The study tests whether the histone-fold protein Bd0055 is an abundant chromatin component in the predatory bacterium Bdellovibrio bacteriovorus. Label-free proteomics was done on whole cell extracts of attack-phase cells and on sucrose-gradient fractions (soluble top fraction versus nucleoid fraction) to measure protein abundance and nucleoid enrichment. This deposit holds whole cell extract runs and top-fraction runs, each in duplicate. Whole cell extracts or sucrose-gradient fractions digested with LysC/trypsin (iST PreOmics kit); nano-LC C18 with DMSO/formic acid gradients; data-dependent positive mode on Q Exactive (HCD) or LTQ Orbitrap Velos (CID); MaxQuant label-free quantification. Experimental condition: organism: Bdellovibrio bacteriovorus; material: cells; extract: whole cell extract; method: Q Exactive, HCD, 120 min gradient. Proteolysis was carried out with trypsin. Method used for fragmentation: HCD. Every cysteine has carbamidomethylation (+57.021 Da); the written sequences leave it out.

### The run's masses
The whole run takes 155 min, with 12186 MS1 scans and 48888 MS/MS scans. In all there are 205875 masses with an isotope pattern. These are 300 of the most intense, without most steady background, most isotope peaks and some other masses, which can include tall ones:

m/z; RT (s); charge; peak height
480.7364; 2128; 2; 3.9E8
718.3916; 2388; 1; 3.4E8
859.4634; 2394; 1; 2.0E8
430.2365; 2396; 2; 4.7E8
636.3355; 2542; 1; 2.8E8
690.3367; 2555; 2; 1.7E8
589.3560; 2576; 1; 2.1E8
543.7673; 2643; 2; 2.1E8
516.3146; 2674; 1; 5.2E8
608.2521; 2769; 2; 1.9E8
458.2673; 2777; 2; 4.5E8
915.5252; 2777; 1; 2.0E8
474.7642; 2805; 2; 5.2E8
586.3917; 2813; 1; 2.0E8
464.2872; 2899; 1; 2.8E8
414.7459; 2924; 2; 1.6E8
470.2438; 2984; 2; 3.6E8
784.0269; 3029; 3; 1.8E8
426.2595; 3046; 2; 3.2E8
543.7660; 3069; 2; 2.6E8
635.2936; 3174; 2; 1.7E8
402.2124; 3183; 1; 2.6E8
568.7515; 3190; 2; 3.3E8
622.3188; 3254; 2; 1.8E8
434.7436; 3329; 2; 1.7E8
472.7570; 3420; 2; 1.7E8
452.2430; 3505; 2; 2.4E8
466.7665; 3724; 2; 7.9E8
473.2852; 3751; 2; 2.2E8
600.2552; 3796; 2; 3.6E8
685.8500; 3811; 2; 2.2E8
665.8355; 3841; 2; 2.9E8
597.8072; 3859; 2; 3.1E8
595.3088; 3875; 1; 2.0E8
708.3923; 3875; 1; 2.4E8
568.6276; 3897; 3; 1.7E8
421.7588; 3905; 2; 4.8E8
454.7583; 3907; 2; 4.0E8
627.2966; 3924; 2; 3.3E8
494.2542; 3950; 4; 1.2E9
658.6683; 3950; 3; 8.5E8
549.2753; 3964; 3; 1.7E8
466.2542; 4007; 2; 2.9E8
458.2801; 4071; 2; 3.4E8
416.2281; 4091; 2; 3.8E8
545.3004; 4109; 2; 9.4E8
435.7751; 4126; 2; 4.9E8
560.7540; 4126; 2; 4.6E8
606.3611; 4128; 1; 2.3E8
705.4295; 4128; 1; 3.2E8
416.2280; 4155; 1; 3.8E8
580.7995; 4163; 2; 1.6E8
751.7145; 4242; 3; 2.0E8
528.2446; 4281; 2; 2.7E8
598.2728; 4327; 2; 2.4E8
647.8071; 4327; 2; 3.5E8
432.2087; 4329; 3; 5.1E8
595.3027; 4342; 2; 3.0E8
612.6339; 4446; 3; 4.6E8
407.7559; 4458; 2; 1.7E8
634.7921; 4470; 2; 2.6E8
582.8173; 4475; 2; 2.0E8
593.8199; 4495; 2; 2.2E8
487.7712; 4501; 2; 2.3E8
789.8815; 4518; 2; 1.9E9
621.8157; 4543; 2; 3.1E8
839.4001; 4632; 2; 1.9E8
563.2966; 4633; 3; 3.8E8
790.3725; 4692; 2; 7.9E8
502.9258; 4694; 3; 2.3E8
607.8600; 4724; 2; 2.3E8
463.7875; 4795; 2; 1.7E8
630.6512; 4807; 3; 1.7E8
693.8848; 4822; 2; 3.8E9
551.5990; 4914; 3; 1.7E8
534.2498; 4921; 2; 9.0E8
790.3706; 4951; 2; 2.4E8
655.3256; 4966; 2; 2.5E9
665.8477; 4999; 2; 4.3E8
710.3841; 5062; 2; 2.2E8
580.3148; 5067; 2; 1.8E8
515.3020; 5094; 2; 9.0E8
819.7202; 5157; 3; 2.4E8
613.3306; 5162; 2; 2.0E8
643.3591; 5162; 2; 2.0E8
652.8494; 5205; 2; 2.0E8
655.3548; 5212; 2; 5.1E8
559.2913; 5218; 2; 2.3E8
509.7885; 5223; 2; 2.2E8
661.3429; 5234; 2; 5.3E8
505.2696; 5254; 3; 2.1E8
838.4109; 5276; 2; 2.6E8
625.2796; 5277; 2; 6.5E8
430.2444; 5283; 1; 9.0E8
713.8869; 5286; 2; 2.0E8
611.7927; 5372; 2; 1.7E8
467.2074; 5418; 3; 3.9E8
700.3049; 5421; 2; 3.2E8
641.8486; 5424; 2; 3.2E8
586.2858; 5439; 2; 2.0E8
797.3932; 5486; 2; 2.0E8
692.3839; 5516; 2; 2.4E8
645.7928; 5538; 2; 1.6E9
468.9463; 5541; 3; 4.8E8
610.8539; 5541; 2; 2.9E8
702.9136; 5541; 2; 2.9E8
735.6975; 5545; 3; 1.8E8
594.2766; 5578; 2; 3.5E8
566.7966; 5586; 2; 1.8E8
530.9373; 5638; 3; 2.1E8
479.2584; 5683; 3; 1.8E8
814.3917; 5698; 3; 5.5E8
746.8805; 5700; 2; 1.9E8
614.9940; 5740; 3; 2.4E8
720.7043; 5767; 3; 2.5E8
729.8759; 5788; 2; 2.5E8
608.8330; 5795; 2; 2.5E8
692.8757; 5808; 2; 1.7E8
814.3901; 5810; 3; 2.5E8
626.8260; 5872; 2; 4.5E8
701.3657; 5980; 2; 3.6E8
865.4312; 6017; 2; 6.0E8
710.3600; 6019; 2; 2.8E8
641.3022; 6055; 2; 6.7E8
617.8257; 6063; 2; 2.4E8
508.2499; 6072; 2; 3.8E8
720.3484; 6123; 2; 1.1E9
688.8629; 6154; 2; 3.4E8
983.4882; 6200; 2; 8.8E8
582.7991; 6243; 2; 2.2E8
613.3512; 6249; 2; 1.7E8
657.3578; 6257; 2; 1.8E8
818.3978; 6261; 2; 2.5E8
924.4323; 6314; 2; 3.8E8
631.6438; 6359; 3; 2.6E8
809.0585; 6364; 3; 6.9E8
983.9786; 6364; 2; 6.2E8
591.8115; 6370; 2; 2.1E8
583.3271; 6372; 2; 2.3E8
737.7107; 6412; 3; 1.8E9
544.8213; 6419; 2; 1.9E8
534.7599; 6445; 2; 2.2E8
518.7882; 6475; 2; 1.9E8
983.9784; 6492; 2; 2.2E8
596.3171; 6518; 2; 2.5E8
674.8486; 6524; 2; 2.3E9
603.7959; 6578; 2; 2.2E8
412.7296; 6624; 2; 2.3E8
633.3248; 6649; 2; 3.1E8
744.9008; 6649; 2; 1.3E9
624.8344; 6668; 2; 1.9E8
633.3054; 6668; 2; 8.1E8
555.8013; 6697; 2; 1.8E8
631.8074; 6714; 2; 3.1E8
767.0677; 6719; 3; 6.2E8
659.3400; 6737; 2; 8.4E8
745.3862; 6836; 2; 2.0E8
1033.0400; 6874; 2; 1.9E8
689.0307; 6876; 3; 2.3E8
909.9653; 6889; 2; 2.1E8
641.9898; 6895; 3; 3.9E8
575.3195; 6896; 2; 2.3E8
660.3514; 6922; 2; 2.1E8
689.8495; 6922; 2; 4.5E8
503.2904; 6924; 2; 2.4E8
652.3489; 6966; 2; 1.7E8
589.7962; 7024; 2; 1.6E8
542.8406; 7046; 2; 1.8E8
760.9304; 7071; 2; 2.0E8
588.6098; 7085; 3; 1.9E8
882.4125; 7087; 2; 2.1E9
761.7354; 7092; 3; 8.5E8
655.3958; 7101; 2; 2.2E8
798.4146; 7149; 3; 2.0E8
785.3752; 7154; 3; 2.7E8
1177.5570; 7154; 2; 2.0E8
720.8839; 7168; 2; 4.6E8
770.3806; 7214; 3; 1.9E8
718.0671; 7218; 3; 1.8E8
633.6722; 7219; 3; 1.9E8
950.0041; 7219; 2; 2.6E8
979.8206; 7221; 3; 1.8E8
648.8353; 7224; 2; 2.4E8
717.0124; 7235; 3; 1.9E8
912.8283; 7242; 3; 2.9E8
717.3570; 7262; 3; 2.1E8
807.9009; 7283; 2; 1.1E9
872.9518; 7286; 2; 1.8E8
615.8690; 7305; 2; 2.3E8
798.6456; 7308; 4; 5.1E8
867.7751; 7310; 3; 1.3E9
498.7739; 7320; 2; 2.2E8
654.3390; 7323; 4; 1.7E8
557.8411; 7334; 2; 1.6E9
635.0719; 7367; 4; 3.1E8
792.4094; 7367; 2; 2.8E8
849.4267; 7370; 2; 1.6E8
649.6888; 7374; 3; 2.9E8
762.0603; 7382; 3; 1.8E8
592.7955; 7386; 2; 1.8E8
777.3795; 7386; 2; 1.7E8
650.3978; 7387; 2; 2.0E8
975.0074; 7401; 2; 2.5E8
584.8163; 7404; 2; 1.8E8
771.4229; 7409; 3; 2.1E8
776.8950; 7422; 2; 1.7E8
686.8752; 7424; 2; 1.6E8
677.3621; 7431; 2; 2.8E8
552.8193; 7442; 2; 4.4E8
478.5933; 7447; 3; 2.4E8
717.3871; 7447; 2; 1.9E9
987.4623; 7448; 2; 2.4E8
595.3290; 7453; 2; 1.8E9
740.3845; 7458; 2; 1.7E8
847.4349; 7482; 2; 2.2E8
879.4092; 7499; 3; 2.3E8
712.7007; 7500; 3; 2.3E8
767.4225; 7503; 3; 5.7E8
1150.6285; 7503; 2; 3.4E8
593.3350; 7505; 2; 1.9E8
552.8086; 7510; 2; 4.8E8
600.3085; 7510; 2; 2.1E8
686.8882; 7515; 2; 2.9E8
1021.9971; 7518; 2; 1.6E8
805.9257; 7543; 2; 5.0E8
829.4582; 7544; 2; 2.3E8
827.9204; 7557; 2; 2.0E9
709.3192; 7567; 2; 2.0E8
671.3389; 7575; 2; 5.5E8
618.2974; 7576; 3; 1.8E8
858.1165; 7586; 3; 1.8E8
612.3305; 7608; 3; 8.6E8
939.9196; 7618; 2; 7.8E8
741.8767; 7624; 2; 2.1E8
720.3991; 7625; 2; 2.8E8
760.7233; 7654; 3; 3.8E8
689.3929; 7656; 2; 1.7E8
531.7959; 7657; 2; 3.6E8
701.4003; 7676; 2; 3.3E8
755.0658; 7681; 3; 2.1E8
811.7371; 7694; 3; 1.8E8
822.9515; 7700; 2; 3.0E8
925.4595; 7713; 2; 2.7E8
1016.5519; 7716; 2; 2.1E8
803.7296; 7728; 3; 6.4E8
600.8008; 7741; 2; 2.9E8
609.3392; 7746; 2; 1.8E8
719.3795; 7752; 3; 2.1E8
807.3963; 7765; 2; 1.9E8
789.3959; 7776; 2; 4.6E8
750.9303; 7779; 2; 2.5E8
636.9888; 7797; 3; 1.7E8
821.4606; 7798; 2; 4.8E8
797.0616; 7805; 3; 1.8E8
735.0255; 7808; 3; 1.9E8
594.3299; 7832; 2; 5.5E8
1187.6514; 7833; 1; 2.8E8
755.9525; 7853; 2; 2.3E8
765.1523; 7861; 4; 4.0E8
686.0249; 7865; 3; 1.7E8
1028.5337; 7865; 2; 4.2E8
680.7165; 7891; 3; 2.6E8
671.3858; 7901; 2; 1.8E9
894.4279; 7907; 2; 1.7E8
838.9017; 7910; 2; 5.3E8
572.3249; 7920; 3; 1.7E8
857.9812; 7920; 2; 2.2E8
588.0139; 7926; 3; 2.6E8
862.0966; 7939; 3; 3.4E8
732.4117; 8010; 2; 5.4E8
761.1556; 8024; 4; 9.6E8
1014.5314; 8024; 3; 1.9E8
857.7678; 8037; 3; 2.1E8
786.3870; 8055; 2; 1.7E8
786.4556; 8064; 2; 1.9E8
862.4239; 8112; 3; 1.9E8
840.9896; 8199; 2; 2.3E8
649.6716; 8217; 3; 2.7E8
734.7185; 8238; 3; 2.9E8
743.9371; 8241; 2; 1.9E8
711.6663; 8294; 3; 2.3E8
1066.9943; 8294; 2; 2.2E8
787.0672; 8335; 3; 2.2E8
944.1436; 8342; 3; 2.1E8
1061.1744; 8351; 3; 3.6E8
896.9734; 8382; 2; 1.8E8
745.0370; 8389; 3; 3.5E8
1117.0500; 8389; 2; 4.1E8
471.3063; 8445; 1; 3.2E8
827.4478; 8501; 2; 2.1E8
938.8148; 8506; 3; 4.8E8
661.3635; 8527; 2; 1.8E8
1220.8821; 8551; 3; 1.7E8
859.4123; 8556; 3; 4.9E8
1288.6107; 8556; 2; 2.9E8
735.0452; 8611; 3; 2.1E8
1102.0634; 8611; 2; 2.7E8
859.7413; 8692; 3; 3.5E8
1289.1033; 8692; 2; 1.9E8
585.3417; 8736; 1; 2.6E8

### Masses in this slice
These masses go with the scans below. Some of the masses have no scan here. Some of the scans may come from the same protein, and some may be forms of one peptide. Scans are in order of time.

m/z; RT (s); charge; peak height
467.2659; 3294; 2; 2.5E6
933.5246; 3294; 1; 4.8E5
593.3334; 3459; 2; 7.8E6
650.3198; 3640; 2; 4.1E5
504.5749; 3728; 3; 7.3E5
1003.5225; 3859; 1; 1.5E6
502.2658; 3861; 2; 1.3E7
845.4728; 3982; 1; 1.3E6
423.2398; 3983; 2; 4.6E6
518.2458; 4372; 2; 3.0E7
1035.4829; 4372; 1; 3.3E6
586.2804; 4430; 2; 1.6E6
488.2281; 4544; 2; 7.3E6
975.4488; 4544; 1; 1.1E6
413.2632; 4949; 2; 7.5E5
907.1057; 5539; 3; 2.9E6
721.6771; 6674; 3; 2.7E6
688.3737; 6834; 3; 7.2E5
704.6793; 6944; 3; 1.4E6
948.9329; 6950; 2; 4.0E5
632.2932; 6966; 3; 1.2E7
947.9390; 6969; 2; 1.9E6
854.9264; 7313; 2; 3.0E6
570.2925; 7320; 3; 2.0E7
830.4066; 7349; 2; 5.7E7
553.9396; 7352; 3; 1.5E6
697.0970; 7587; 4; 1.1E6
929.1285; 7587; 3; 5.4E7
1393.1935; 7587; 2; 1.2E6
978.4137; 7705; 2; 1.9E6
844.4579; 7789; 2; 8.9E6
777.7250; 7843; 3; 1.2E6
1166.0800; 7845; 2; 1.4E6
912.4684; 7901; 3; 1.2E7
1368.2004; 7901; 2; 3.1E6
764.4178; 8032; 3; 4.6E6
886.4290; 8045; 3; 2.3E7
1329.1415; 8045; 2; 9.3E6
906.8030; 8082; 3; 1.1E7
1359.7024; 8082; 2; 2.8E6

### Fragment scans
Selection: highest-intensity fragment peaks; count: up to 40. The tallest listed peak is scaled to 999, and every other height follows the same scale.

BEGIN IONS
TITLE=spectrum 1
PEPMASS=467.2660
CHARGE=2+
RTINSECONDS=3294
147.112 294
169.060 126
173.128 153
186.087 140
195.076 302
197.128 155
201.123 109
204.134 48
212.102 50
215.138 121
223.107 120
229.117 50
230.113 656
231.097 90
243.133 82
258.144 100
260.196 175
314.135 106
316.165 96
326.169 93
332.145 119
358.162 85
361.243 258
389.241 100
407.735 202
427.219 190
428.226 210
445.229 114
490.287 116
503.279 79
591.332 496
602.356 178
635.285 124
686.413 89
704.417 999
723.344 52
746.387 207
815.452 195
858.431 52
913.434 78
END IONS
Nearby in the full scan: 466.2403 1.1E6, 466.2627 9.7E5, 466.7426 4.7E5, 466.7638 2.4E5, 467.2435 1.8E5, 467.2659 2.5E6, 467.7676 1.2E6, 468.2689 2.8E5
Best match: TQITETLK
Confidence in the match: near certain
Peak assignments:
* 147.11 = y1
* 197.13 = int IT-18
* 212.10 = b2-18
* 215.14 = int IT
* 230.11 = b2
* 231.10 = int TE
* 260.20 = y2
* 314.14 = int TET-18
* 326.17 = b3-17
* 332.15 = int TET
* 361.24 = y3
* 407.74 = y7-18^2
* 427.22 = b4-17
* 445.23 = int ITET
* 490.29 = y4
* 591.33 = y5
* 686.41 = y6-18
* 704.42 = y6
* 815.45 = y7-17

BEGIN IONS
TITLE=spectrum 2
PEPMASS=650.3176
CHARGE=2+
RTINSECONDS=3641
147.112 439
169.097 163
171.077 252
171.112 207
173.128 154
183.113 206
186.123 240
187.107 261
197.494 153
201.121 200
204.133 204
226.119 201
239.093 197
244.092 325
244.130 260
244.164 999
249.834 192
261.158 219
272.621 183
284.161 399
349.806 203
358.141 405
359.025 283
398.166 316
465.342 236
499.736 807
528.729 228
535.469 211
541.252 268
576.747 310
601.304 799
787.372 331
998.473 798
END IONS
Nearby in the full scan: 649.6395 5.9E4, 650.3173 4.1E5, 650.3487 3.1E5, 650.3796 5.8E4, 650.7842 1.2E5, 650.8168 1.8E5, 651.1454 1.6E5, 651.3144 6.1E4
Best match: ISTPNGEPMEPK
Confidence in the match: near certain
Peak assignments:
* 147.11 = y1
* 173.13 = a2
* 183.11 = b2-18
* 201.12 = b2
* 244.16 = y2
* 284.16 = b3-18
* 398.17 = int PNGE
* 499.74 = y9^2
* 541.25 = y10-18^2
* 601.30 = y5
* 787.37 = y7
* 998.47 = y9

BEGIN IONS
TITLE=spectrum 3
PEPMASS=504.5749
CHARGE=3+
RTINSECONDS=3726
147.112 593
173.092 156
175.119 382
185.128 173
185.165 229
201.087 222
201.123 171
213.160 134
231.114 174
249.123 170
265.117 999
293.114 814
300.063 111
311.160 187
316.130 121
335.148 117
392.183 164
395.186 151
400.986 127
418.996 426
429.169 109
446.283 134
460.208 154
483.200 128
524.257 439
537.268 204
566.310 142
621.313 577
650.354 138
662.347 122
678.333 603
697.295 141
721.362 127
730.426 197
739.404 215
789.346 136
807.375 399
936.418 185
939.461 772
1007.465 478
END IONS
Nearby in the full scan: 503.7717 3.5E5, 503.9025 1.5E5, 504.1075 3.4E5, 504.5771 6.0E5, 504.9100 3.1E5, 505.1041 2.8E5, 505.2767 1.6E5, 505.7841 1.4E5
Best match: YEVLAEEGPPHDR
Confidence in the match: near certain
Peak assignments:
* 173.09 = int AE-28
* 175.12 = y1
* 185.13 = int LA
* 185.17 = int VL-28
* 201.09 = int AE
* 213.16 = int VL
* 265.12 = a2
* 293.11 = b2
* 311.16 = y5^2
* 392.18 = b3
* 395.19 = y7-18^2
* 524.26 = y4
* 621.31 = y5
* 678.33 = y6
* 807.38 = y7
* 936.42 = y8
* 1007.47 = y9

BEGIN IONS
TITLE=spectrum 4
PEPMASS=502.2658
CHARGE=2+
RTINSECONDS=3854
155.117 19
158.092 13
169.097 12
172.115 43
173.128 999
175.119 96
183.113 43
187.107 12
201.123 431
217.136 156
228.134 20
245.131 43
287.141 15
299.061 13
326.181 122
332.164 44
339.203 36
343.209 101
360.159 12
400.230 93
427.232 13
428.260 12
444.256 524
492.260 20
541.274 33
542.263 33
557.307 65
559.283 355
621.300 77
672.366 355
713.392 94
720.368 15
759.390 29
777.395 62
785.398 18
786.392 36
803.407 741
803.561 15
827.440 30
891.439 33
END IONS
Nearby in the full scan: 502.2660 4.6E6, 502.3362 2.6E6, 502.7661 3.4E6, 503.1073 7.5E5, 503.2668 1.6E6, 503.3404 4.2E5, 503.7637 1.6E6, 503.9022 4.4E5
Best match: TVMLDTPAR
Confidence in the match: near certain
Peak assignments:
* 158.09 = y1-17
* 169.10 = int PA
* 173.13 = a2
* 175.12 = y1
* 183.11 = b2-18
* 201.12 = b2
* 217.14 = int ML-28
* 245.13 = int ML
* 326.18 = y3-17
* 332.16 = b3
* 343.21 = y3
* 360.16 = int MLD
* 427.23 = b4-18
* 444.26 = y4
* 541.27 = y5-18
* 542.26 = b5-18
* 559.28 = y5
* 672.37 = y6
* 785.40 = y7-18
* 803.41 = y7

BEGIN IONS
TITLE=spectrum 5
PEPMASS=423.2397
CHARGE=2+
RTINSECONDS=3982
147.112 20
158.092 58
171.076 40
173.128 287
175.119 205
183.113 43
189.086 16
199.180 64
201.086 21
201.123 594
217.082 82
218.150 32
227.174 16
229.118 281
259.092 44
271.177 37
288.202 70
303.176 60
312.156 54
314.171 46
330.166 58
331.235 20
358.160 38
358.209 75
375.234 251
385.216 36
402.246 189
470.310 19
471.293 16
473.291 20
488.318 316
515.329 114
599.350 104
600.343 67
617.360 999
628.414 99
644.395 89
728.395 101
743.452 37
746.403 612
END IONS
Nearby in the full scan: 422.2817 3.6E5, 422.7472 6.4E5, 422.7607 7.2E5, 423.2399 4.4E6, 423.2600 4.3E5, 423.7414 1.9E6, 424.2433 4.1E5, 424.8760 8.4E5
Best match: VEELSLR
Confidence in the match: near certain
Peak assignments:
* 158.09 = y1-17
* 175.12 = y1
* 201.12 = a2
* 229.12 = b2
* 259.09 = int EE
* 271.18 = y2-17
* 288.20 = y2
* 330.17 = a3
* 358.16 = b3
* 358.21 = y3-17
* 375.23 = y3
* 470.31 = y4-18
* 471.29 = y4-17
* 488.32 = y4
* 599.35 = y5-18
* 617.36 = y5
* 728.40 = y6-18
* 746.40 = y6

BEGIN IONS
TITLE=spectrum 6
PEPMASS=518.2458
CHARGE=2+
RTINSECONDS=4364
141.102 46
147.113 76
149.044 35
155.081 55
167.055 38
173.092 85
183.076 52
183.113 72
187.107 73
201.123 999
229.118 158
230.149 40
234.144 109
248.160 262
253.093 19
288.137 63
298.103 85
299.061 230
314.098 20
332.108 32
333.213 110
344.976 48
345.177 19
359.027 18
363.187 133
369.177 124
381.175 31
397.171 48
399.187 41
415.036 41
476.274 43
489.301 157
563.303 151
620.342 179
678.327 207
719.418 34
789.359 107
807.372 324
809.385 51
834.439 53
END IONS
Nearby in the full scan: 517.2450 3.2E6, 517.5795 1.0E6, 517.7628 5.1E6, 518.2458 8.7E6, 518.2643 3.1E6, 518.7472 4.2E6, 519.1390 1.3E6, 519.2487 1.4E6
Best match: DLEDSIDTK
Confidence in the match: near certain
Peak assignments:
* 147.11 = y1
* 201.12 = a2
* 229.12 = b2
* 230.15 = y2-18
* 248.16 = y2
* 314.10 = int EDS-18
* 332.11 = int EDS
* 345.18 = y3-18
* 363.19 = y3
* 476.27 = y4
* 563.30 = y5
* 678.33 = y6
* 789.36 = y7-18
* 807.37 = y7

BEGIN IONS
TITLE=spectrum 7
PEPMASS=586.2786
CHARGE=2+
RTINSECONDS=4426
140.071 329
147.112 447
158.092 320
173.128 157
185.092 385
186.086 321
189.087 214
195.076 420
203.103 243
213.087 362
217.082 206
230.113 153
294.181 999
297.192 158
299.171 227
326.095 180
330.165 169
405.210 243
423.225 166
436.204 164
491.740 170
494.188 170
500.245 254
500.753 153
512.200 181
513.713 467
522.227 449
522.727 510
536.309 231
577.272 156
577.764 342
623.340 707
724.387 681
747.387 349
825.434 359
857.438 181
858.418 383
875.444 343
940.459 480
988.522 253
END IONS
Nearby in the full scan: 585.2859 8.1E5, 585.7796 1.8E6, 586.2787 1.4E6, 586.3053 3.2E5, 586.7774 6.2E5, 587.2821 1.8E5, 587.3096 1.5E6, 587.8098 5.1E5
Best match: ETDTTSLEFK isolated at M+1
Confidence in the match: very likely
Peak assignments:
* 147.11 = y1
* 189.09 = int TS
* 203.10 = a2
* 213.09 = b2-18
* 217.08 = int TD
* 294.18 = y2
* 330.17 = int SLE
* 405.21 = y3-18
* 423.23 = y3
* 536.31 = y4
* 577.27 = precursor-17^2
* 623.34 = y5
* 724.39 = y6
* 825.43 = y7
* 940.46 = y8

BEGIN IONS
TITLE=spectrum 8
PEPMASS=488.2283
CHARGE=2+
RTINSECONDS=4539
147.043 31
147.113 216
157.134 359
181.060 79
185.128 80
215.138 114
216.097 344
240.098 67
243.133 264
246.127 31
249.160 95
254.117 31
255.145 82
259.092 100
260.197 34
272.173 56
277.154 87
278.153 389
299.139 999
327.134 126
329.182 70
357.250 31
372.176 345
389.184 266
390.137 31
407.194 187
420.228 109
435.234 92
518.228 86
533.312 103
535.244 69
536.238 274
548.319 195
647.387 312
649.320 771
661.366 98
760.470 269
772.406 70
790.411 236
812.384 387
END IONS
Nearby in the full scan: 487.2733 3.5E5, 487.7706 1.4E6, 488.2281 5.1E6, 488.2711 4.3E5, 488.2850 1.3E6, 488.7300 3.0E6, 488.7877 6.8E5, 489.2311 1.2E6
Best match: YYLEEMK
Confidence in the match: near certain
Peak assignments:
* 147.11 = y1
* 215.14 = int LE-28
* 243.13 = int LE
* 249.16 = int YL-28
* 259.09 = int EE
* 277.15 = int YL
* 278.15 = y2
* 299.14 = a2
* 327.13 = b2
* 372.18 = int LEE
* 389.18 = y3-18
* 407.19 = y3
* 518.23 = y4-18
* 536.24 = y4
* 649.32 = y5
* 812.38 = y6
Looks chimeric with: SQIVIYPR (2+, m/z 488.28): b2 216.10, y2 272.17, b3 329.18, y3 435.23, y4 548.32, y5 647.39, y6 760.47

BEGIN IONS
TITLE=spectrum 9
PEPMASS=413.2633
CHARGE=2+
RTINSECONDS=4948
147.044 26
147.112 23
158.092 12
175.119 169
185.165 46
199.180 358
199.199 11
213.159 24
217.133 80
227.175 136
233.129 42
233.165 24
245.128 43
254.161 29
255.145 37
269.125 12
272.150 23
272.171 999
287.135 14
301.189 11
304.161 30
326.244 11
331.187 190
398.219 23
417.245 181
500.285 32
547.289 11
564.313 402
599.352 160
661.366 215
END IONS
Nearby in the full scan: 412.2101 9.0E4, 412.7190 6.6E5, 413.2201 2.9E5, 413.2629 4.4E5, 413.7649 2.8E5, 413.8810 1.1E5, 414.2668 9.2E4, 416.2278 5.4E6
Best match: LIVIDPR
Confidence in the match: near certain
Peak assignments:
* 158.09 = y1-17
* 175.12 = y1
* 185.17 = int IV-28
* 199.18 = a2
* 213.16 = int IV
* 227.18 = b2
* 254.16 = y2-18
* 255.15 = y2-17
* 272.17 = y2
* 326.24 = b3
* 500.29 = y4
* 599.35 = y5

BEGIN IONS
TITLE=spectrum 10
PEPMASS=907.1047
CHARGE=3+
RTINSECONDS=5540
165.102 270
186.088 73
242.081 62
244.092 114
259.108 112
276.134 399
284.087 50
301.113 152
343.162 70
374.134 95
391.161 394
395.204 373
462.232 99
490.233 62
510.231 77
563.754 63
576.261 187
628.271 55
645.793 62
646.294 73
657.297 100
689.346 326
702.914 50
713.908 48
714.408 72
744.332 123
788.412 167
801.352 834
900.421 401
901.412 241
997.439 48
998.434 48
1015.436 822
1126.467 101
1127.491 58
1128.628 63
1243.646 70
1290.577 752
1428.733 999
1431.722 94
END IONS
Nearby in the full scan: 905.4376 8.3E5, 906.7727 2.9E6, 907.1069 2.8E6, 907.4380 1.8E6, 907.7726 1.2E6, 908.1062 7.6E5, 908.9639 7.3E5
Best match: unidentified

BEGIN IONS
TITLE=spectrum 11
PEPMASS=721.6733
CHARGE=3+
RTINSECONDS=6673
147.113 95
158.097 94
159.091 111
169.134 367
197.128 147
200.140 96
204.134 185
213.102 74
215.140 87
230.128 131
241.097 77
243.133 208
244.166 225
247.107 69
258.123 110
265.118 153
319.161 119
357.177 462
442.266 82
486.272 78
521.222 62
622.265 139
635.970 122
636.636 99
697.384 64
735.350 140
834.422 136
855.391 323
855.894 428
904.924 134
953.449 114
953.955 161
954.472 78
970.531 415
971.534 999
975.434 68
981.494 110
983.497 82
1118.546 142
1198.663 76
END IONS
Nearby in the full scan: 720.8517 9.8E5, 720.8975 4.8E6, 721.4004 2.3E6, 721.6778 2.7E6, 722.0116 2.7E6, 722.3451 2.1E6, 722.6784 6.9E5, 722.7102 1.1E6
Best match: WAPVGGADQYHFVLTSDDGK
Confidence in the match: near certain
Peak assignments:
* 147.11 = y1
* 159.09 = imm(W)
* 204.13 = y2
* 230.13 = a2
* 258.12 = b2
* 319.16 = y3
* 521.22 = y5
* 622.27 = y6
* 635.97 = y18^3
* 735.35 = y7
* 834.42 = y8
* 855.39 = y16^2
* 855.89 = y16^2 13C
* 904.92 = y17^2
* 953.45 = y18^2
* 953.96 = y18^2 13C
* 981.49 = y9
* 1118.55 = y10

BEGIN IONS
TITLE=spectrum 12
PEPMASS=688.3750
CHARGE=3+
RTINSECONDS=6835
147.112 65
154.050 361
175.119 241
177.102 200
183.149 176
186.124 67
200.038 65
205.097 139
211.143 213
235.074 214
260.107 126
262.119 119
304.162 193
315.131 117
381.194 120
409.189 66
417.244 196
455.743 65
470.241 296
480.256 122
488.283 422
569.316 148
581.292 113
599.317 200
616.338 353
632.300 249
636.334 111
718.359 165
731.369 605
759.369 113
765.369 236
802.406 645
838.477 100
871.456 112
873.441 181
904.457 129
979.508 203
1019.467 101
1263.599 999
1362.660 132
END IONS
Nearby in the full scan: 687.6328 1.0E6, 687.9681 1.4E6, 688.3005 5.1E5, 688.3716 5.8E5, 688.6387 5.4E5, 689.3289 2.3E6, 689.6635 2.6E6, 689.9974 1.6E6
Best match: IIKPAGEEFVTIENVEFK
Confidence in the match: very likely
Peak assignments:
* 147.11 = y1
* 636.33 = y5
* 765.37 = y6
* 979.51 = y8
Looks chimeric with: GFGFVEM(ox)SDDSAADQAIER (3+, m/z 687.63): y1 175.12, b2 205.10, b3 262.12, y2 304.16, b4 409.19, y3 417.24, y4 488.28, y5 616.34, y6 731.37, y7 802.41, y8 873.44

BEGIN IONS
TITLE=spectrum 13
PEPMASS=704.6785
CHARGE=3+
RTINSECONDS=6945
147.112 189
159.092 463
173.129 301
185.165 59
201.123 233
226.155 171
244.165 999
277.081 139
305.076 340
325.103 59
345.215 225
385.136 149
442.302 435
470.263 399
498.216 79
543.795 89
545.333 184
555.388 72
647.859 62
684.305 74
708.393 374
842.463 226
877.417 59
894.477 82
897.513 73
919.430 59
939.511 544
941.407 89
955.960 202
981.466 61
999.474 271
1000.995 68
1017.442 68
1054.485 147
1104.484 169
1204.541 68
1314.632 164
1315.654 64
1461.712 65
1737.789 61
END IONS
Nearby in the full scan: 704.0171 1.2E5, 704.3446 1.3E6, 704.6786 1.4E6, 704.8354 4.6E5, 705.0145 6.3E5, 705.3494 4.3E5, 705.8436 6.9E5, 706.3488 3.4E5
Best match: ISSAGPHFGAEYWYSLTPK isolated at M+1
Confidence in the match: near certain
Peak assignments:
* 147.11 = y1
* 159.09 = imm(W)
* 173.13 = a2
* 201.12 = b2
* 226.16 = y2-18
* 244.17 = y2
* 345.22 = y3
* 545.33 = y5
* 708.39 = y6
* 894.48 = y7
* 955.96 = y17^2
* 999.47 = y18^2
* 1054.49 = b11
* 1314.63 = y11
* 1461.71 = y12

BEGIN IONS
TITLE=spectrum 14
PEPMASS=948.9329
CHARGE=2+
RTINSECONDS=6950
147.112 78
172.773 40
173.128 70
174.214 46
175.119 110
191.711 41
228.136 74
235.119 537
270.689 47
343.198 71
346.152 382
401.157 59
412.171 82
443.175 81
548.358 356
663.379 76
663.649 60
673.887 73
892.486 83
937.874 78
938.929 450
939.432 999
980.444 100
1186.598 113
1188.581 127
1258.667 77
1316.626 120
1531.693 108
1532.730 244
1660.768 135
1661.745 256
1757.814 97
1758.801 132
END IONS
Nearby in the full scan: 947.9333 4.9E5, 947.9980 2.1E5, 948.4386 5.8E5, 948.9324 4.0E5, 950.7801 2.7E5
Best match: HPETDEYMASADLFLR isolated at M+2
Confidence in the match: very likely
Peak assignments:
* 175.12 = y1
* 235.12 = b2
* 346.15 = b3-18
* 443.18 = int PETD
* 548.36 = y4
* 663.38 = y5
* 892.49 = y8
* 938.93 = precursor-18^2
* 939.43 = precursor-17^2
* 1186.60 = y10
* 1531.69 = y13
* 1660.77 = y14
* 1757.81 = y15

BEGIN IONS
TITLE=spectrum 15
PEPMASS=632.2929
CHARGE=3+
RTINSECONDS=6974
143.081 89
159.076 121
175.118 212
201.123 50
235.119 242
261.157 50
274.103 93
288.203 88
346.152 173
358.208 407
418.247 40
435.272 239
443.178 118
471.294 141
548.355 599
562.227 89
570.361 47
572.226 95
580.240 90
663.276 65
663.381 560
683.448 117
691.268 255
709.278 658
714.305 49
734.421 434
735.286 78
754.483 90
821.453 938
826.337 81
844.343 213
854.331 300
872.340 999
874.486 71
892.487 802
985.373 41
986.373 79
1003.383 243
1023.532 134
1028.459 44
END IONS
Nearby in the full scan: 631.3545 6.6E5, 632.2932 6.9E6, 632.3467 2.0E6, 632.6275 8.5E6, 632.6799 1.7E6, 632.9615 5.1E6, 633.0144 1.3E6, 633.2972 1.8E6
Best match: HPETDEYMASADLFLR
Confidence in the match: near certain
Peak assignments:
* 159.08 = int AS
* 175.12 = y1
* 235.12 = b2
* 274.10 = int SAD
* 288.20 = y2
* 346.15 = b3-18
* 418.25 = y3-17
* 435.27 = y3
* 443.18 = int PETD
* 548.36 = y4
* 562.23 = b5-18
* 572.23 = b10-18^2
* 580.24 = b5
* 663.38 = y5
* 691.27 = b6-18
* 709.28 = b6
* 734.42 = y6
* 735.29 = int PETDEY
* 821.45 = y7
* 844.34 = a7
* 854.33 = b7-18
* 872.34 = b7
* 874.49 = y8-18
* 892.49 = y8
* 985.37 = b8-18
* 1003.38 = b8
* 1023.53 = y9

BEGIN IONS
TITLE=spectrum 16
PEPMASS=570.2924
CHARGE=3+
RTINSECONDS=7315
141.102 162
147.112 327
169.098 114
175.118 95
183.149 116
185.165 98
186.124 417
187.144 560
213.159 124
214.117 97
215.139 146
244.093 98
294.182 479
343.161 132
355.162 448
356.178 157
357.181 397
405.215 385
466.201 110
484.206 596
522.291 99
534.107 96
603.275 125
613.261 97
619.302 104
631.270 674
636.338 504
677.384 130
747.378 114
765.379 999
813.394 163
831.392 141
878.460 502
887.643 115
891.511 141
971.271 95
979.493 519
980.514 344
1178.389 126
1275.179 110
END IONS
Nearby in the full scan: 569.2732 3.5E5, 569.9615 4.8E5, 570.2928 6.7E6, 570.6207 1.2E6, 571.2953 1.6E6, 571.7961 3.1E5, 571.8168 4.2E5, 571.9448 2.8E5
Against scan 12, this peptide measures about 354.25 Da lighter. The peaks in common include that scan's y1, y5, y6 and y8.
Best match: PAGEEFVTIENVEFK
Confidence in the match: very likely
Peak assignments:
* 141.10 = a2
* 147.11 = y1
* 169.10 = b2
* 186.12 = int NV-28
* 187.14 = int TI-28
* 214.12 = int NV
* 215.14 = int TI
* 244.09 = int EN
* 294.18 = y2
* 343.16 = int ENV
* 355.16 = b4
* 357.18 = int IEN
* 405.22 = y3-18
* 466.20 = b5-18
* 484.21 = b5
* 522.29 = y4
* 603.28 = a6
* 613.26 = b6-18
* 619.30 = y5-17
* 631.27 = b6
* 636.34 = y5
* 747.38 = y6-18
* 765.38 = y6
* 813.39 = b8-18
* 831.39 = b8
* 878.46 = y7
* 979.49 = y8

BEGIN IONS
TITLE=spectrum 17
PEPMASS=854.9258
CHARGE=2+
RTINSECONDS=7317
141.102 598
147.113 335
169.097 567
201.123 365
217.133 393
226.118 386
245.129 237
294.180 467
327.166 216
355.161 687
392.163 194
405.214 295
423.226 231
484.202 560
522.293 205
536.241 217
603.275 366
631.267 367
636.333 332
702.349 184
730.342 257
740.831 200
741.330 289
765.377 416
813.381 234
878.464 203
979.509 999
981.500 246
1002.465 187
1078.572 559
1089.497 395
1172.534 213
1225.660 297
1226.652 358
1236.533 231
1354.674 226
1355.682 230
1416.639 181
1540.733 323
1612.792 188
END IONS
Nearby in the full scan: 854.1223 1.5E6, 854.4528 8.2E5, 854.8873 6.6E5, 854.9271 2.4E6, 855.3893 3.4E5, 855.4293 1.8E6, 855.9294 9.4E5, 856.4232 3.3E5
The same neutral mass as scan 16, in a different charge state and at about the same time. Recurring here: scan 16's b6, y1, y2, y4, y5, y6, y7 and y8.
Best match: PAGEEFVTIENVEFK
Confidence in the match: near certain
Peak assignments:
* 141.10 = a2
* 147.11 = y1
* 169.10 = b2
* 201.12 = int VT
* 226.12 = b3
* 294.18 = y2
* 327.17 = a4
* 355.16 = b4
* 405.21 = y3-18
* 423.23 = y3
* 484.20 = b5
* 522.29 = y4
* 603.28 = a6
* 631.27 = b6
* 636.33 = y5
* 702.35 = a7
* 730.34 = b7
* 765.38 = y6
* 813.38 = b8-18
* 878.46 = y7
* 979.51 = y8
* 1078.57 = y9
* 1225.66 = y10
* 1226.65 = y10 13C
* 1354.67 = y11
* 1355.68 = y11 13C
* 1540.73 = y13

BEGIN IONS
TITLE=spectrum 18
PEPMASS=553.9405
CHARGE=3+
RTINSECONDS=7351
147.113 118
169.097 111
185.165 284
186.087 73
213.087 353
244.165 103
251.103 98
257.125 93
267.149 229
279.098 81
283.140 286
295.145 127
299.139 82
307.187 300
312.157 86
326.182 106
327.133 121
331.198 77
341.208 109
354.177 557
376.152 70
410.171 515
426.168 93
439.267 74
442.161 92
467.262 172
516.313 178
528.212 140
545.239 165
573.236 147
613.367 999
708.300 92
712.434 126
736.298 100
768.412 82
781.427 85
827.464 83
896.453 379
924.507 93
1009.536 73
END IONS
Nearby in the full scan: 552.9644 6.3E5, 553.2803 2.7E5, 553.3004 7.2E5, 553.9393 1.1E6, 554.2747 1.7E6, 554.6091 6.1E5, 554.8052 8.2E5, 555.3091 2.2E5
Best match: FFDYYPDVPANAIK
Confidence in the match: near certain
Peak assignments:
* 147.11 = y1
* 169.10 = int PA
* 186.09 = int AN
* 213.09 = int PD
* 251.10 = int DY-28
* 257.13 = int ANA
* 267.15 = a2
* 279.10 = int DY
* 283.14 = int PAN
* 295.15 = b2
* 299.14 = int YY-28
* 307.19 = y6^2
* 312.16 = int PDV
* 327.13 = int YY
* 354.18 = int PANA
* 376.15 = int YPD
* 410.17 = b3
* 426.17 = int FDY
* 442.16 = int DYY
* 467.26 = int PANAI
* 516.31 = y5
* 545.24 = a4
* 573.24 = b4
* 613.37 = y6
* 708.30 = a5
* 712.43 = y7
* 736.30 = b5
* 827.46 = y8
* 924.51 = y9

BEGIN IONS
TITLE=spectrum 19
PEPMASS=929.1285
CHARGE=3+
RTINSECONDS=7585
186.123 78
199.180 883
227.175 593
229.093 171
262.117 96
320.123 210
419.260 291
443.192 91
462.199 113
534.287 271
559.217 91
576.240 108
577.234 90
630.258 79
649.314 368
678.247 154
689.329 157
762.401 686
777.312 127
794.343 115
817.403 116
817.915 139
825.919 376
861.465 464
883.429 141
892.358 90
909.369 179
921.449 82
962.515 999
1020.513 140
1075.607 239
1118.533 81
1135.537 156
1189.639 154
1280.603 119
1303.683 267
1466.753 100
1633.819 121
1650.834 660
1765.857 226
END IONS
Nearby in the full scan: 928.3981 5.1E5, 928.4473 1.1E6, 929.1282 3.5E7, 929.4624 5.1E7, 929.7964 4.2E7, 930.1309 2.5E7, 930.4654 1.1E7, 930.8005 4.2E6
Best match: ILFGDFNNVDPSYNNLTVLDDSGKK
Confidence in the match: near certain
Peak assignments:
* 186.12 = int GK
* 199.18 = a2
* 227.18 = b2
* 229.09 = int NN
* 262.12 = int FN
* 320.12 = int FGD
* 419.26 = y4
* 462.20 = int PSYN
* 534.29 = y5
* 576.24 = int PSYNN
* 649.31 = y6
* 689.33 = int PSYNNL
* 762.40 = y7
* 817.40 = y15-17^2
* 825.92 = y15^2
* 861.47 = y8
* 883.43 = y16^2
* 921.45 = b8
* 962.52 = y9
* 1020.51 = b9
* 1075.61 = y10
* 1135.54 = b10
* 1189.64 = y11
* 1303.68 = y12
* 1466.75 = y13
* 1650.83 = y15
* 1765.86 = y16

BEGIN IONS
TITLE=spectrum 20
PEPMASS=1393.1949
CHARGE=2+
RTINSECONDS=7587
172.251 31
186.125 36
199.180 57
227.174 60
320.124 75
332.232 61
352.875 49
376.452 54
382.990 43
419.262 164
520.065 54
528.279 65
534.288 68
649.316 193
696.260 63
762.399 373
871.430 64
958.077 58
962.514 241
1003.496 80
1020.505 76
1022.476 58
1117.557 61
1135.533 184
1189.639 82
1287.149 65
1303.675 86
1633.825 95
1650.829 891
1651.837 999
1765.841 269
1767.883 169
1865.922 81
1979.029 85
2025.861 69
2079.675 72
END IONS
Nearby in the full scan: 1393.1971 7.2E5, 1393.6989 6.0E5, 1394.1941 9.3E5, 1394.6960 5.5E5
The same neutral mass as scan 19, at another charge and at about the same time. Shared peaks include that scan's y5, y6, y7, y9, y11, y12, y15 and y16.
Best match: ILFGDFNNVDPSYNNLTVLDDSGKK
Confidence in the match: very likely
Peak assignments:
* 186.13 = int GK
* 199.18 = a2
* 227.17 = b2
* 320.12 = int FGD
* 332.23 = y3
* 419.26 = y4
* 528.28 = b5-18
* 534.29 = y5
* 649.32 = y6
* 762.40 = y7
* 962.51 = y9
* 1003.50 = b9-17
* 1020.51 = b9
* 1135.53 = b10
* 1189.64 = y11
* 1303.68 = y12
* 1633.83 = y15-17
* 1650.83 = y15
* 1651.84 = y15 13C
* 1765.84 = y16

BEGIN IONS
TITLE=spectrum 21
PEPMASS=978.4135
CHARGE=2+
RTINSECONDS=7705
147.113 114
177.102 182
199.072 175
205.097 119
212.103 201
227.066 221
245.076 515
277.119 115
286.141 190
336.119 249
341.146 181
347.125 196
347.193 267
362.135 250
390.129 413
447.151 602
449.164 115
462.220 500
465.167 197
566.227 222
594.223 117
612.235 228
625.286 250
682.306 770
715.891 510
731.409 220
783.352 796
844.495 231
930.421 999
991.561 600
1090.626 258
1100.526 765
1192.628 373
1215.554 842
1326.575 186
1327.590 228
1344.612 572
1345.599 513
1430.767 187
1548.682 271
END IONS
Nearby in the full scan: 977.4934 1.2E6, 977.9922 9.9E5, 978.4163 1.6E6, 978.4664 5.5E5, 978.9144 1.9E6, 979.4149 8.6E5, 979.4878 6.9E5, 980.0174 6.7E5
Best match: EDYGFEDGLFTGYDAEK
Confidence in the match: near certain
Peak assignments:
* 147.11 = y1
* 177.10 = int GF-28
* 205.10 = int GF
* 227.07 = b2-18
* 245.08 = b2
* 277.12 = int FE
* 286.14 = int DGL
* 336.12 = int DYG
* 347.19 = y3
* 390.13 = b3-18
* 447.15 = b4-18
* 449.16 = int GFED
* 462.22 = y4
* 465.17 = b4
* 594.22 = b5-18
* 612.24 = b5
* 625.29 = y5
* 682.31 = y6
* 783.35 = y7
* 930.42 = y8
* 1100.53 = y10
* 1215.55 = y11
* 1326.58 = y12-18
* 1327.59 = y12-17
* 1344.61 = y12
* 1548.68 = y14

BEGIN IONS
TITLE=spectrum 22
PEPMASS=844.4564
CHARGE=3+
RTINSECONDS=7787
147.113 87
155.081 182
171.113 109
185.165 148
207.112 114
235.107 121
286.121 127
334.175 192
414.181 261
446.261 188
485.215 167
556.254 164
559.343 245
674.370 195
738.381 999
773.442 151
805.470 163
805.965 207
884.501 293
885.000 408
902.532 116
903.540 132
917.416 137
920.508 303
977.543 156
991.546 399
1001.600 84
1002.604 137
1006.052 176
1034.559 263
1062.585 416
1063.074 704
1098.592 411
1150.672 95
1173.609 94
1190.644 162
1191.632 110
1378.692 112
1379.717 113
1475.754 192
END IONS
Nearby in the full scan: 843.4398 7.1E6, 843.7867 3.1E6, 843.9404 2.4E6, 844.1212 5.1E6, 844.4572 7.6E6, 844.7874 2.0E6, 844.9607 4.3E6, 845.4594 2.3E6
Best match: VAYAGGGWGTPVLLADRVEELSLR isolated at M+2
Confidence in the match: very likely
Peak assignments:
* 171.11 = b2
* 334.18 = b3
* 805.47 = y14^2
* 805.97 = y14^2 13C
* 884.50 = y16^2
* 885.00 = y16^2 13C
* 977.54 = y17^2
* 1006.05 = y18^2
* 1034.56 = y19^2
* 1063.07 = y20^2
* 1098.59 = y21^2

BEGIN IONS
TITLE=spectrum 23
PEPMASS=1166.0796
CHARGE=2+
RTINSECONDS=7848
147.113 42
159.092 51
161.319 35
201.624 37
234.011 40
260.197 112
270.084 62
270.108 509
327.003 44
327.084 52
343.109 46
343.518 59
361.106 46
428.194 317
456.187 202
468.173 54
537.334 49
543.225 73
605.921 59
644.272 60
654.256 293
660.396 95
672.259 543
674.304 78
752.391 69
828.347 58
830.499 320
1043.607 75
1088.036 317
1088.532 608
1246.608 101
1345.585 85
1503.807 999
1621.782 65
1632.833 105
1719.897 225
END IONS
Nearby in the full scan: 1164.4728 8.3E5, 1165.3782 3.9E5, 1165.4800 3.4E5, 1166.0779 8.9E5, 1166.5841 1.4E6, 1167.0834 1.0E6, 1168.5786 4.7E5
Best match: GVPGDWSEPSEFNVGLETAVLK
Confidence in the match: very likely
Peak assignments:
* 147.11 = y1
* 159.09 = imm(W)
* 260.20 = y2
* 270.11 = int PGD
* 456.19 = int PGDW
* 660.40 = y6
* 672.26 = int PGDWSE
* 828.35 = b8
* 830.50 = y8
* 1043.61 = y10
* 1088.04 = y20^2
* 1088.53 = y20^2 13C
* 1503.81 = y14
* 1632.83 = y15
* 1719.90 = y16

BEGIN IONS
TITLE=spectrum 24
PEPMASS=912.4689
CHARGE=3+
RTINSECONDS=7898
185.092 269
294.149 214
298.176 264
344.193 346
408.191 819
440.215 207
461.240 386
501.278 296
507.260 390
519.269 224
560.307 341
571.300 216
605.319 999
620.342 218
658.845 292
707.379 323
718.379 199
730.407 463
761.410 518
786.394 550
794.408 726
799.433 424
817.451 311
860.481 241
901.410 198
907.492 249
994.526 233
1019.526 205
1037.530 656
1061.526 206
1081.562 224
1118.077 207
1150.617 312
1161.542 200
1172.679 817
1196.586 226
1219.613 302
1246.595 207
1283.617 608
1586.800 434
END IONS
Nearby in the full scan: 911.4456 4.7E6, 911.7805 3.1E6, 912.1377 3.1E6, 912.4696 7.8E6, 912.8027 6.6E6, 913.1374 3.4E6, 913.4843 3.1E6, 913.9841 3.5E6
Best match: SPIYVGTVYGITTVSDSSISSLVNM(ox)K isolated at M+1
Confidence in the match: near certain
Peak assignments:
* 185.09 = b2
* 294.15 = y2
* 298.18 = b3
* 344.19 = y3-64
* 408.19 = y3
* 461.24 = b4
* 507.26 = y4
* 560.31 = b5
* 620.34 = y5
* 707.38 = y6
* 718.38 = b7
* 730.41 = y7-64
* 794.41 = y7
* 799.43 = b8-18
* 817.45 = b8
* 907.49 = y8
* 994.53 = y9
* 1019.53 = b10-18
* 1037.53 = b10
* 1081.56 = y10
* 1150.62 = b11
* 1196.59 = y11
* 1219.61 = y12-64
* 1283.62 = y12

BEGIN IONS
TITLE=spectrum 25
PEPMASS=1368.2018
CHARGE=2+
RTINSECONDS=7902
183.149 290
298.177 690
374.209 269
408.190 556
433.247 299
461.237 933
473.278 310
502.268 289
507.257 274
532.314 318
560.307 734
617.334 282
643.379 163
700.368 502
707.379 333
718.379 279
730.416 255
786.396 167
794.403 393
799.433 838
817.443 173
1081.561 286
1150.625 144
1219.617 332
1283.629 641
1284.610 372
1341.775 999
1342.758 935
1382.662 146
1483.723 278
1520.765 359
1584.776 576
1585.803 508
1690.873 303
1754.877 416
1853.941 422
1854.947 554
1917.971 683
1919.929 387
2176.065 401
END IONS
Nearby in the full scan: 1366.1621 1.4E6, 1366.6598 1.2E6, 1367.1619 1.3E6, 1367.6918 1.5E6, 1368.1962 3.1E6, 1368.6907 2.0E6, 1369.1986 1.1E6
Best match: SPIYVGTVYGITTVSDSSISSLVNM(ox)K isolated at M+1
Confidence in the match: near certain
Peak assignments:
* 298.18 = b3
* 374.21 = int PIY
* 408.19 = y3
* 433.25 = a4
* 461.24 = b4
* 473.28 = int PIYV
* 507.26 = y4
* 532.31 = a5
* 560.31 = b5
* 617.33 = b6
* 643.38 = y6-64
* 700.37 = b7-18
* 707.38 = y6
* 718.38 = b7
* 794.40 = y7
* 799.43 = b8-18
* 817.44 = b8
* 1081.56 = y10
* 1150.63 = b11
* 1219.62 = y12-64
* 1283.63 = y12
* 1382.66 = y13
* 1483.72 = y14
* 1584.78 = y15
* 1690.87 = y17-64
* 1754.88 = y17
* 1853.94 = y18-64
* 1854.95 = y18-64 13C
* 1917.97 = y18

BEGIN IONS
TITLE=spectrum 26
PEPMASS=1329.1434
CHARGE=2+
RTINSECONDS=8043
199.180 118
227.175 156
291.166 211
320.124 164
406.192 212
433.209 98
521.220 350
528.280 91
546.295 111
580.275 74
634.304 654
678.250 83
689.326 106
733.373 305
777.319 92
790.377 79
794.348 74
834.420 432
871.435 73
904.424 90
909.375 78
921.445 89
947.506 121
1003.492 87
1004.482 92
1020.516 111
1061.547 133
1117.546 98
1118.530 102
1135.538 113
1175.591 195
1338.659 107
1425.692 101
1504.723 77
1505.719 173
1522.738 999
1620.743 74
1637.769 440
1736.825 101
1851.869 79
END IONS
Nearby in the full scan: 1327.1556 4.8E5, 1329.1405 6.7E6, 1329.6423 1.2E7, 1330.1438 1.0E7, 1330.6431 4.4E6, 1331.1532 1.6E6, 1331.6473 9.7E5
Against scan 19, this peptide measures about 128.09 Da lighter. Shared peaks include that scan's b2, b8, b9 and b10. Shifted by that mass: scan 19's y4 to 291.17 (y3 here), y5 to 406.19 (y4 here), y6 to 521.22 (y5 here), y7 to 634.30 (y6 here), y8 to 733.37 (y7 here).
Best match: ILFGDFNNVDPSYNNLTVLDDSGK
Confidence in the match: near certain
Peak assignments:
* 199.18 = a2
* 227.18 = b2
* 291.17 = y3
* 320.12 = int FGD
* 406.19 = y4
* 433.21 = int LFGD
* 521.22 = y5
* 528.28 = b5-18
* 546.30 = b5
* 634.30 = y6
* 689.33 = int PSYNNL
* 733.37 = y7
* 790.38 = b7-17
* 834.42 = y8
* 904.42 = b8-17
* 921.45 = b8
* 947.51 = y9
* 1003.49 = b9-17
* 1020.52 = b9
* 1061.55 = y10
* 1135.54 = b10
* 1175.59 = y11
* 1338.66 = y12
* 1425.69 = y13
* 1504.72 = y14-18
* 1505.72 = y14-17
* 1522.74 = y14
* 1620.74 = y15-17
* 1637.77 = y15
* 1736.83 = y16

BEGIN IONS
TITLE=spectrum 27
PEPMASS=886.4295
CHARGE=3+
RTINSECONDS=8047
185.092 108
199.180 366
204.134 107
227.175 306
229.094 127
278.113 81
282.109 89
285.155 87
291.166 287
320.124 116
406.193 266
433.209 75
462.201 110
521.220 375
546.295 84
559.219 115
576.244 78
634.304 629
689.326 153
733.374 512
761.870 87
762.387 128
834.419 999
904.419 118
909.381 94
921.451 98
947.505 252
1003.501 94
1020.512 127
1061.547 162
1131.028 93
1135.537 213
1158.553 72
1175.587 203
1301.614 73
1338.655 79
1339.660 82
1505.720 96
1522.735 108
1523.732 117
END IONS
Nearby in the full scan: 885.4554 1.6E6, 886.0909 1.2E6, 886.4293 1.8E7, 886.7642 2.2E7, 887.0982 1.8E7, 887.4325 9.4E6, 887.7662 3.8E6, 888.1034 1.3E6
Same neutral mass as scan 26, at another charge and at about the same time. Recurring here: scan 26's y6, y7, y8, y9, y10, y11, y12 and y14.
Best match: ILFGDFNNVDPSYNNLTVLDDSGK
Confidence in the match: near certain
Peak assignments:
* 185.09 = int PS
* 199.18 = a2
* 204.13 = y2
* 227.18 = b2
* 229.09 = int NN
* 278.11 = int YN
* 291.17 = y3
* 320.12 = int FGD
* 406.19 = y4
* 433.21 = int LFGD
* 462.20 = int PSYN
* 521.22 = y5
* 546.30 = b5
* 576.24 = int PSYNN
* 634.30 = y6
* 689.33 = int PSYNNL
* 733.37 = y7
* 761.87 = y14^2
* 834.42 = y8
* 904.42 = b8-17
* 921.45 = b8
* 947.51 = y9
* 1020.51 = b9
* 1061.55 = y10
* 1135.54 = b10
* 1158.55 = y11-17
* 1175.59 = y11
* 1301.61 = b12-18
* 1338.66 = y12
* 1339.66 = y12 13C
* 1505.72 = y14-17
* 1522.74 = y14
* 1523.73 = y14 13C

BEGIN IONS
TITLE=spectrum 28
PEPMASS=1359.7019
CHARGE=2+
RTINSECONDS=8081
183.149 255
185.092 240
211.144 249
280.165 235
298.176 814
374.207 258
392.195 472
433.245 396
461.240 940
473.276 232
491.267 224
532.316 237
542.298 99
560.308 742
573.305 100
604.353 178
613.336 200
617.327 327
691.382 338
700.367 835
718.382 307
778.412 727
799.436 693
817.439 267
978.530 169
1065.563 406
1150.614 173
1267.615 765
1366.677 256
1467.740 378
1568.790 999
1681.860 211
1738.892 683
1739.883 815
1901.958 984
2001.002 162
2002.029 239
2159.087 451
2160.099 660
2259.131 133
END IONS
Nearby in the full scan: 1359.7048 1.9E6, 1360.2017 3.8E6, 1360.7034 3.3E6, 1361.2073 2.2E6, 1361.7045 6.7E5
Best match: SPIYVGTVYGITTVSDSSISSLVNMK
Confidence in the match: near certain
Peak assignments:
* 183.15 = int PI-28
* 185.09 = b2
* 211.14 = int PI
* 280.17 = b3-18
* 298.18 = b3
* 374.21 = int PIY
* 392.20 = y3
* 433.25 = a4
* 461.24 = b4
* 473.28 = int PIYV
* 491.27 = y4
* 532.32 = a5
* 542.30 = b5-18
* 560.31 = b5
* 604.35 = y5
* 617.33 = b6
* 691.38 = y6
* 700.37 = b7-18
* 718.38 = b7
* 778.41 = y7
* 799.44 = b8-18
* 817.44 = b8
* 978.53 = y9
* 1065.56 = y10
* 1150.61 = b11
* 1267.62 = y12
* 1366.68 = y13
* 1467.74 = y14
* 1568.79 = y15
* 1681.86 = y16
* 1738.89 = y17
* 1739.88 = y17 13C
* 1901.96 = y18
* 2001.00 = y19
* 2159.09 = y21
* 2160.10 = y21 13C

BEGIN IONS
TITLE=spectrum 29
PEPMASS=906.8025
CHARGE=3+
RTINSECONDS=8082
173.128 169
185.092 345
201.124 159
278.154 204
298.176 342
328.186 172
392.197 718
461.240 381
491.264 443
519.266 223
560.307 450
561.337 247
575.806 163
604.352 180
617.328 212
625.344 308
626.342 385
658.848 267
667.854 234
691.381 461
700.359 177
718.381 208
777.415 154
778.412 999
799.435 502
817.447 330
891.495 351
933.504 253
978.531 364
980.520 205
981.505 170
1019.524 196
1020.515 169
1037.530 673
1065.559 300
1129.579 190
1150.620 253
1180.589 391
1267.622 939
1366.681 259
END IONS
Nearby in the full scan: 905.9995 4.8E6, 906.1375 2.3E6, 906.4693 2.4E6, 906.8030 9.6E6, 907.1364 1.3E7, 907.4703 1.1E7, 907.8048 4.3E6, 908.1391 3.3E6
Same neutral mass as scan 28, in a different charge state and at about the same time. The peaks in common include that scan's y4, y5, y6, y7, y9, y10, y12 and y13.
Best match: SPIYVGTVYGITTVSDSSISSLVNMK
Confidence in the match: near certain
Peak assignments:
* 173.13 = int TV-28
* 185.09 = b2
* 201.12 = int TV
* 278.15 = y2
* 298.18 = b3
* 392.20 = y3
* 461.24 = b4
* 491.26 = y4
* 560.31 = b5
* 604.35 = y5
* 617.33 = b6
* 691.38 = y6
* 700.36 = b7-18
* 718.38 = b7
* 778.41 = y7
* 799.44 = b8-18
* 817.45 = b8
* 891.50 = y8
* 978.53 = y9
* 980.52 = b9
* 1019.52 = b10-18
* 1037.53 = b10
* 1065.56 = y10
* 1129.58 = y22^2
* 1150.62 = b11
* 1180.59 = y11
* 1267.62 = y12
* 1366.68 = y13

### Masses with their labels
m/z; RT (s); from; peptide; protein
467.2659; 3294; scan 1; TQITETLK; Fibronectin type-III domain-containing protein (Q6MNW3)
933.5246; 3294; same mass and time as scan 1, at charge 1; TQITETLK; Fibronectin type-III domain-containing protein (Q6MNW3)
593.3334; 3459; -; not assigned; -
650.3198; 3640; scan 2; ISTPNGEPMEPK; Fibronectin type-III domain-containing protein (Q6MNW3)
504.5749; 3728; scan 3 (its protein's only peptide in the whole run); YEVLAEEGPPHDR; rnc (rests on one peptide)
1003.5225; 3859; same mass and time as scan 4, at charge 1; TVMLDTPAR; Prepilin-type N-terminal cleavage/methylation domain-containing protein (Q6ML13)
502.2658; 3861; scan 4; TVMLDTPAR; Prepilin-type N-terminal cleavage/methylation domain-containing protein (Q6ML13)
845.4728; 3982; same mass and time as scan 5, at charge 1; VEELSLR; Prepilin-type N-terminal cleavage/methylation domain-containing protein (Q6ML13)
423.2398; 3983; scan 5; VEELSLR; Prepilin-type N-terminal cleavage/methylation domain-containing protein (Q6ML13)
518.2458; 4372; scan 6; DLEDSIDTK; Prepilin-type N-terminal cleavage/methylation domain-containing protein (Q6ML13)
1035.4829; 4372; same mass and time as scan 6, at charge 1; DLEDSIDTK; Prepilin-type N-terminal cleavage/methylation domain-containing protein (Q6ML13)
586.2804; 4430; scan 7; ETDTTSLEFK isolated at M+1; Fibronectin type-III domain-containing protein (Q6MNW3)
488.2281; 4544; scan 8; YYLEEMK; Prepilin-type N-terminal cleavage/methylation domain-containing protein (Q6ML13)
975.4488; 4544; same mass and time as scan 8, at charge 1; YYLEEMK; Prepilin-type N-terminal cleavage/methylation domain-containing protein (Q6ML13)
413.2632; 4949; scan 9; LIVIDPR; fdoG
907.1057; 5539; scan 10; not assigned; -
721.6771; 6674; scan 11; WAPVGGADQYHFVLTSDDGK; Fibronectin type-III domain-containing protein (Q6MNW3)
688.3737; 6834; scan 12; IIKPAGEEFVTIENVEFK; greB
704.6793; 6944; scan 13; ISSAGPHFGAEYWYSLTPK isolated at M+1; Fibronectin type-III domain-containing protein (Q6MNW3)
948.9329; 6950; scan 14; HPETDEYMASADLFLR isolated at M+2; Prepilin-type N-terminal cleavage/methylation domain-containing protein (Q6ML13)
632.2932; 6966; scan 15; HPETDEYMASADLFLR; Prepilin-type N-terminal cleavage/methylation domain-containing protein (Q6ML13)
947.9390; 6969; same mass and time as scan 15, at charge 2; HPETDEYMASADLFLR; Prepilin-type N-terminal cleavage/methylation domain-containing protein (Q6ML13)
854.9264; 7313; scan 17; PAGEEFVTIENVEFK; greB
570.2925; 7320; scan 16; PAGEEFVTIENVEFK; greB
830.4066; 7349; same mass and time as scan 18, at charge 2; FFDYYPDVPANAIK; Prepilin-type N-terminal cleavage/methylation domain-containing protein (Q6ML13)
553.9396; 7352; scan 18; FFDYYPDVPANAIK; Prepilin-type N-terminal cleavage/methylation domain-containing protein (Q6ML13)
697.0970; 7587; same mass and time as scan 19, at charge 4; ILFGDFNNVDPSYNNLTVLDDSGKK; Prepilin-type N-terminal cleavage/methylation domain-containing protein (Q6ML13)
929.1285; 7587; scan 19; ILFGDFNNVDPSYNNLTVLDDSGKK; Prepilin-type N-terminal cleavage/methylation domain-containing protein (Q6ML13)
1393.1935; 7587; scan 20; ILFGDFNNVDPSYNNLTVLDDSGKK; Prepilin-type N-terminal cleavage/methylation domain-containing protein (Q6ML13)
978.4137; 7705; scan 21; EDYGFEDGLFTGYDAEK; fdoG
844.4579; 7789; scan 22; VAYAGGGWGTPVLLADRVEELSLR isolated at M+2; Prepilin-type N-terminal cleavage/methylation domain-containing protein (Q6ML13)
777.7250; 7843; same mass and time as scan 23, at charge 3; GVPGDWSEPSEFNVGLETAVLK; Fibronectin type-III domain-containing protein (Q6MNW3)
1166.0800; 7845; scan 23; GVPGDWSEPSEFNVGLETAVLK; Fibronectin type-III domain-containing protein (Q6MNW3)
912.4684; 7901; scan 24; SPIYVGTVYGITTVSDSSISSLVNM(ox)K isolated at M+1; Prepilin-type N-terminal cleavage/methylation domain-containing protein (Q6ML13)
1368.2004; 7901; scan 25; SPIYVGTVYGITTVSDSSISSLVNM(ox)K isolated at M+1; Prepilin-type N-terminal cleavage/methylation domain-containing protein (Q6ML13)
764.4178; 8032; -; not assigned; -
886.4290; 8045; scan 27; ILFGDFNNVDPSYNNLTVLDDSGK; Prepilin-type N-terminal cleavage/methylation domain-containing protein (Q6ML13)
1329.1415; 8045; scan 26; ILFGDFNNVDPSYNNLTVLDDSGK; Prepilin-type N-terminal cleavage/methylation domain-containing protein (Q6ML13)
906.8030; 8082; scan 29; SPIYVGTVYGITTVSDSSISSLVNMK; Prepilin-type N-terminal cleavage/methylation domain-containing protein (Q6ML13)
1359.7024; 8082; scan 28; SPIYVGTVYGITTVSDSSISSLVNMK; Prepilin-type N-terminal cleavage/methylation domain-containing protein (Q6ML13)

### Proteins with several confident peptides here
- Scans 1, 2, 7, 11, 13 and 23: 6 peptides of Fibronectin type-III domain-containing protein (Bd1117, Q6MNW3). These scans cover residues 87-108, 120-157, 427-445 and 461-472 of its 537 residues.
- Scans 4, 5, 6, 8, 14, 15, 18, 19, 20, 22, 24, 25, 26, 27, 28 and 29: 10 peptides of Prepilin-type N-terminal cleavage/methylation domain-containing protein (Bd2210, Q6ML13). These scans cover residues 45-53, 58-96, 173-181, 198-239, 261-267 and 281-304 of its 328 residues.
- Scans 9 and 21: 2 peptides of Formate dehydrogenase-O major subunit (fdoG, P32176, Escherichia coli). These scans cover residues 255-261 and 314-330 of its 1016 residues.
- Scans 12, 16 and 17: 2 peptides of Transcription elongation factor GreB (greB, Q6MNW1). These scans cover residues 166-183 of its 183 residues.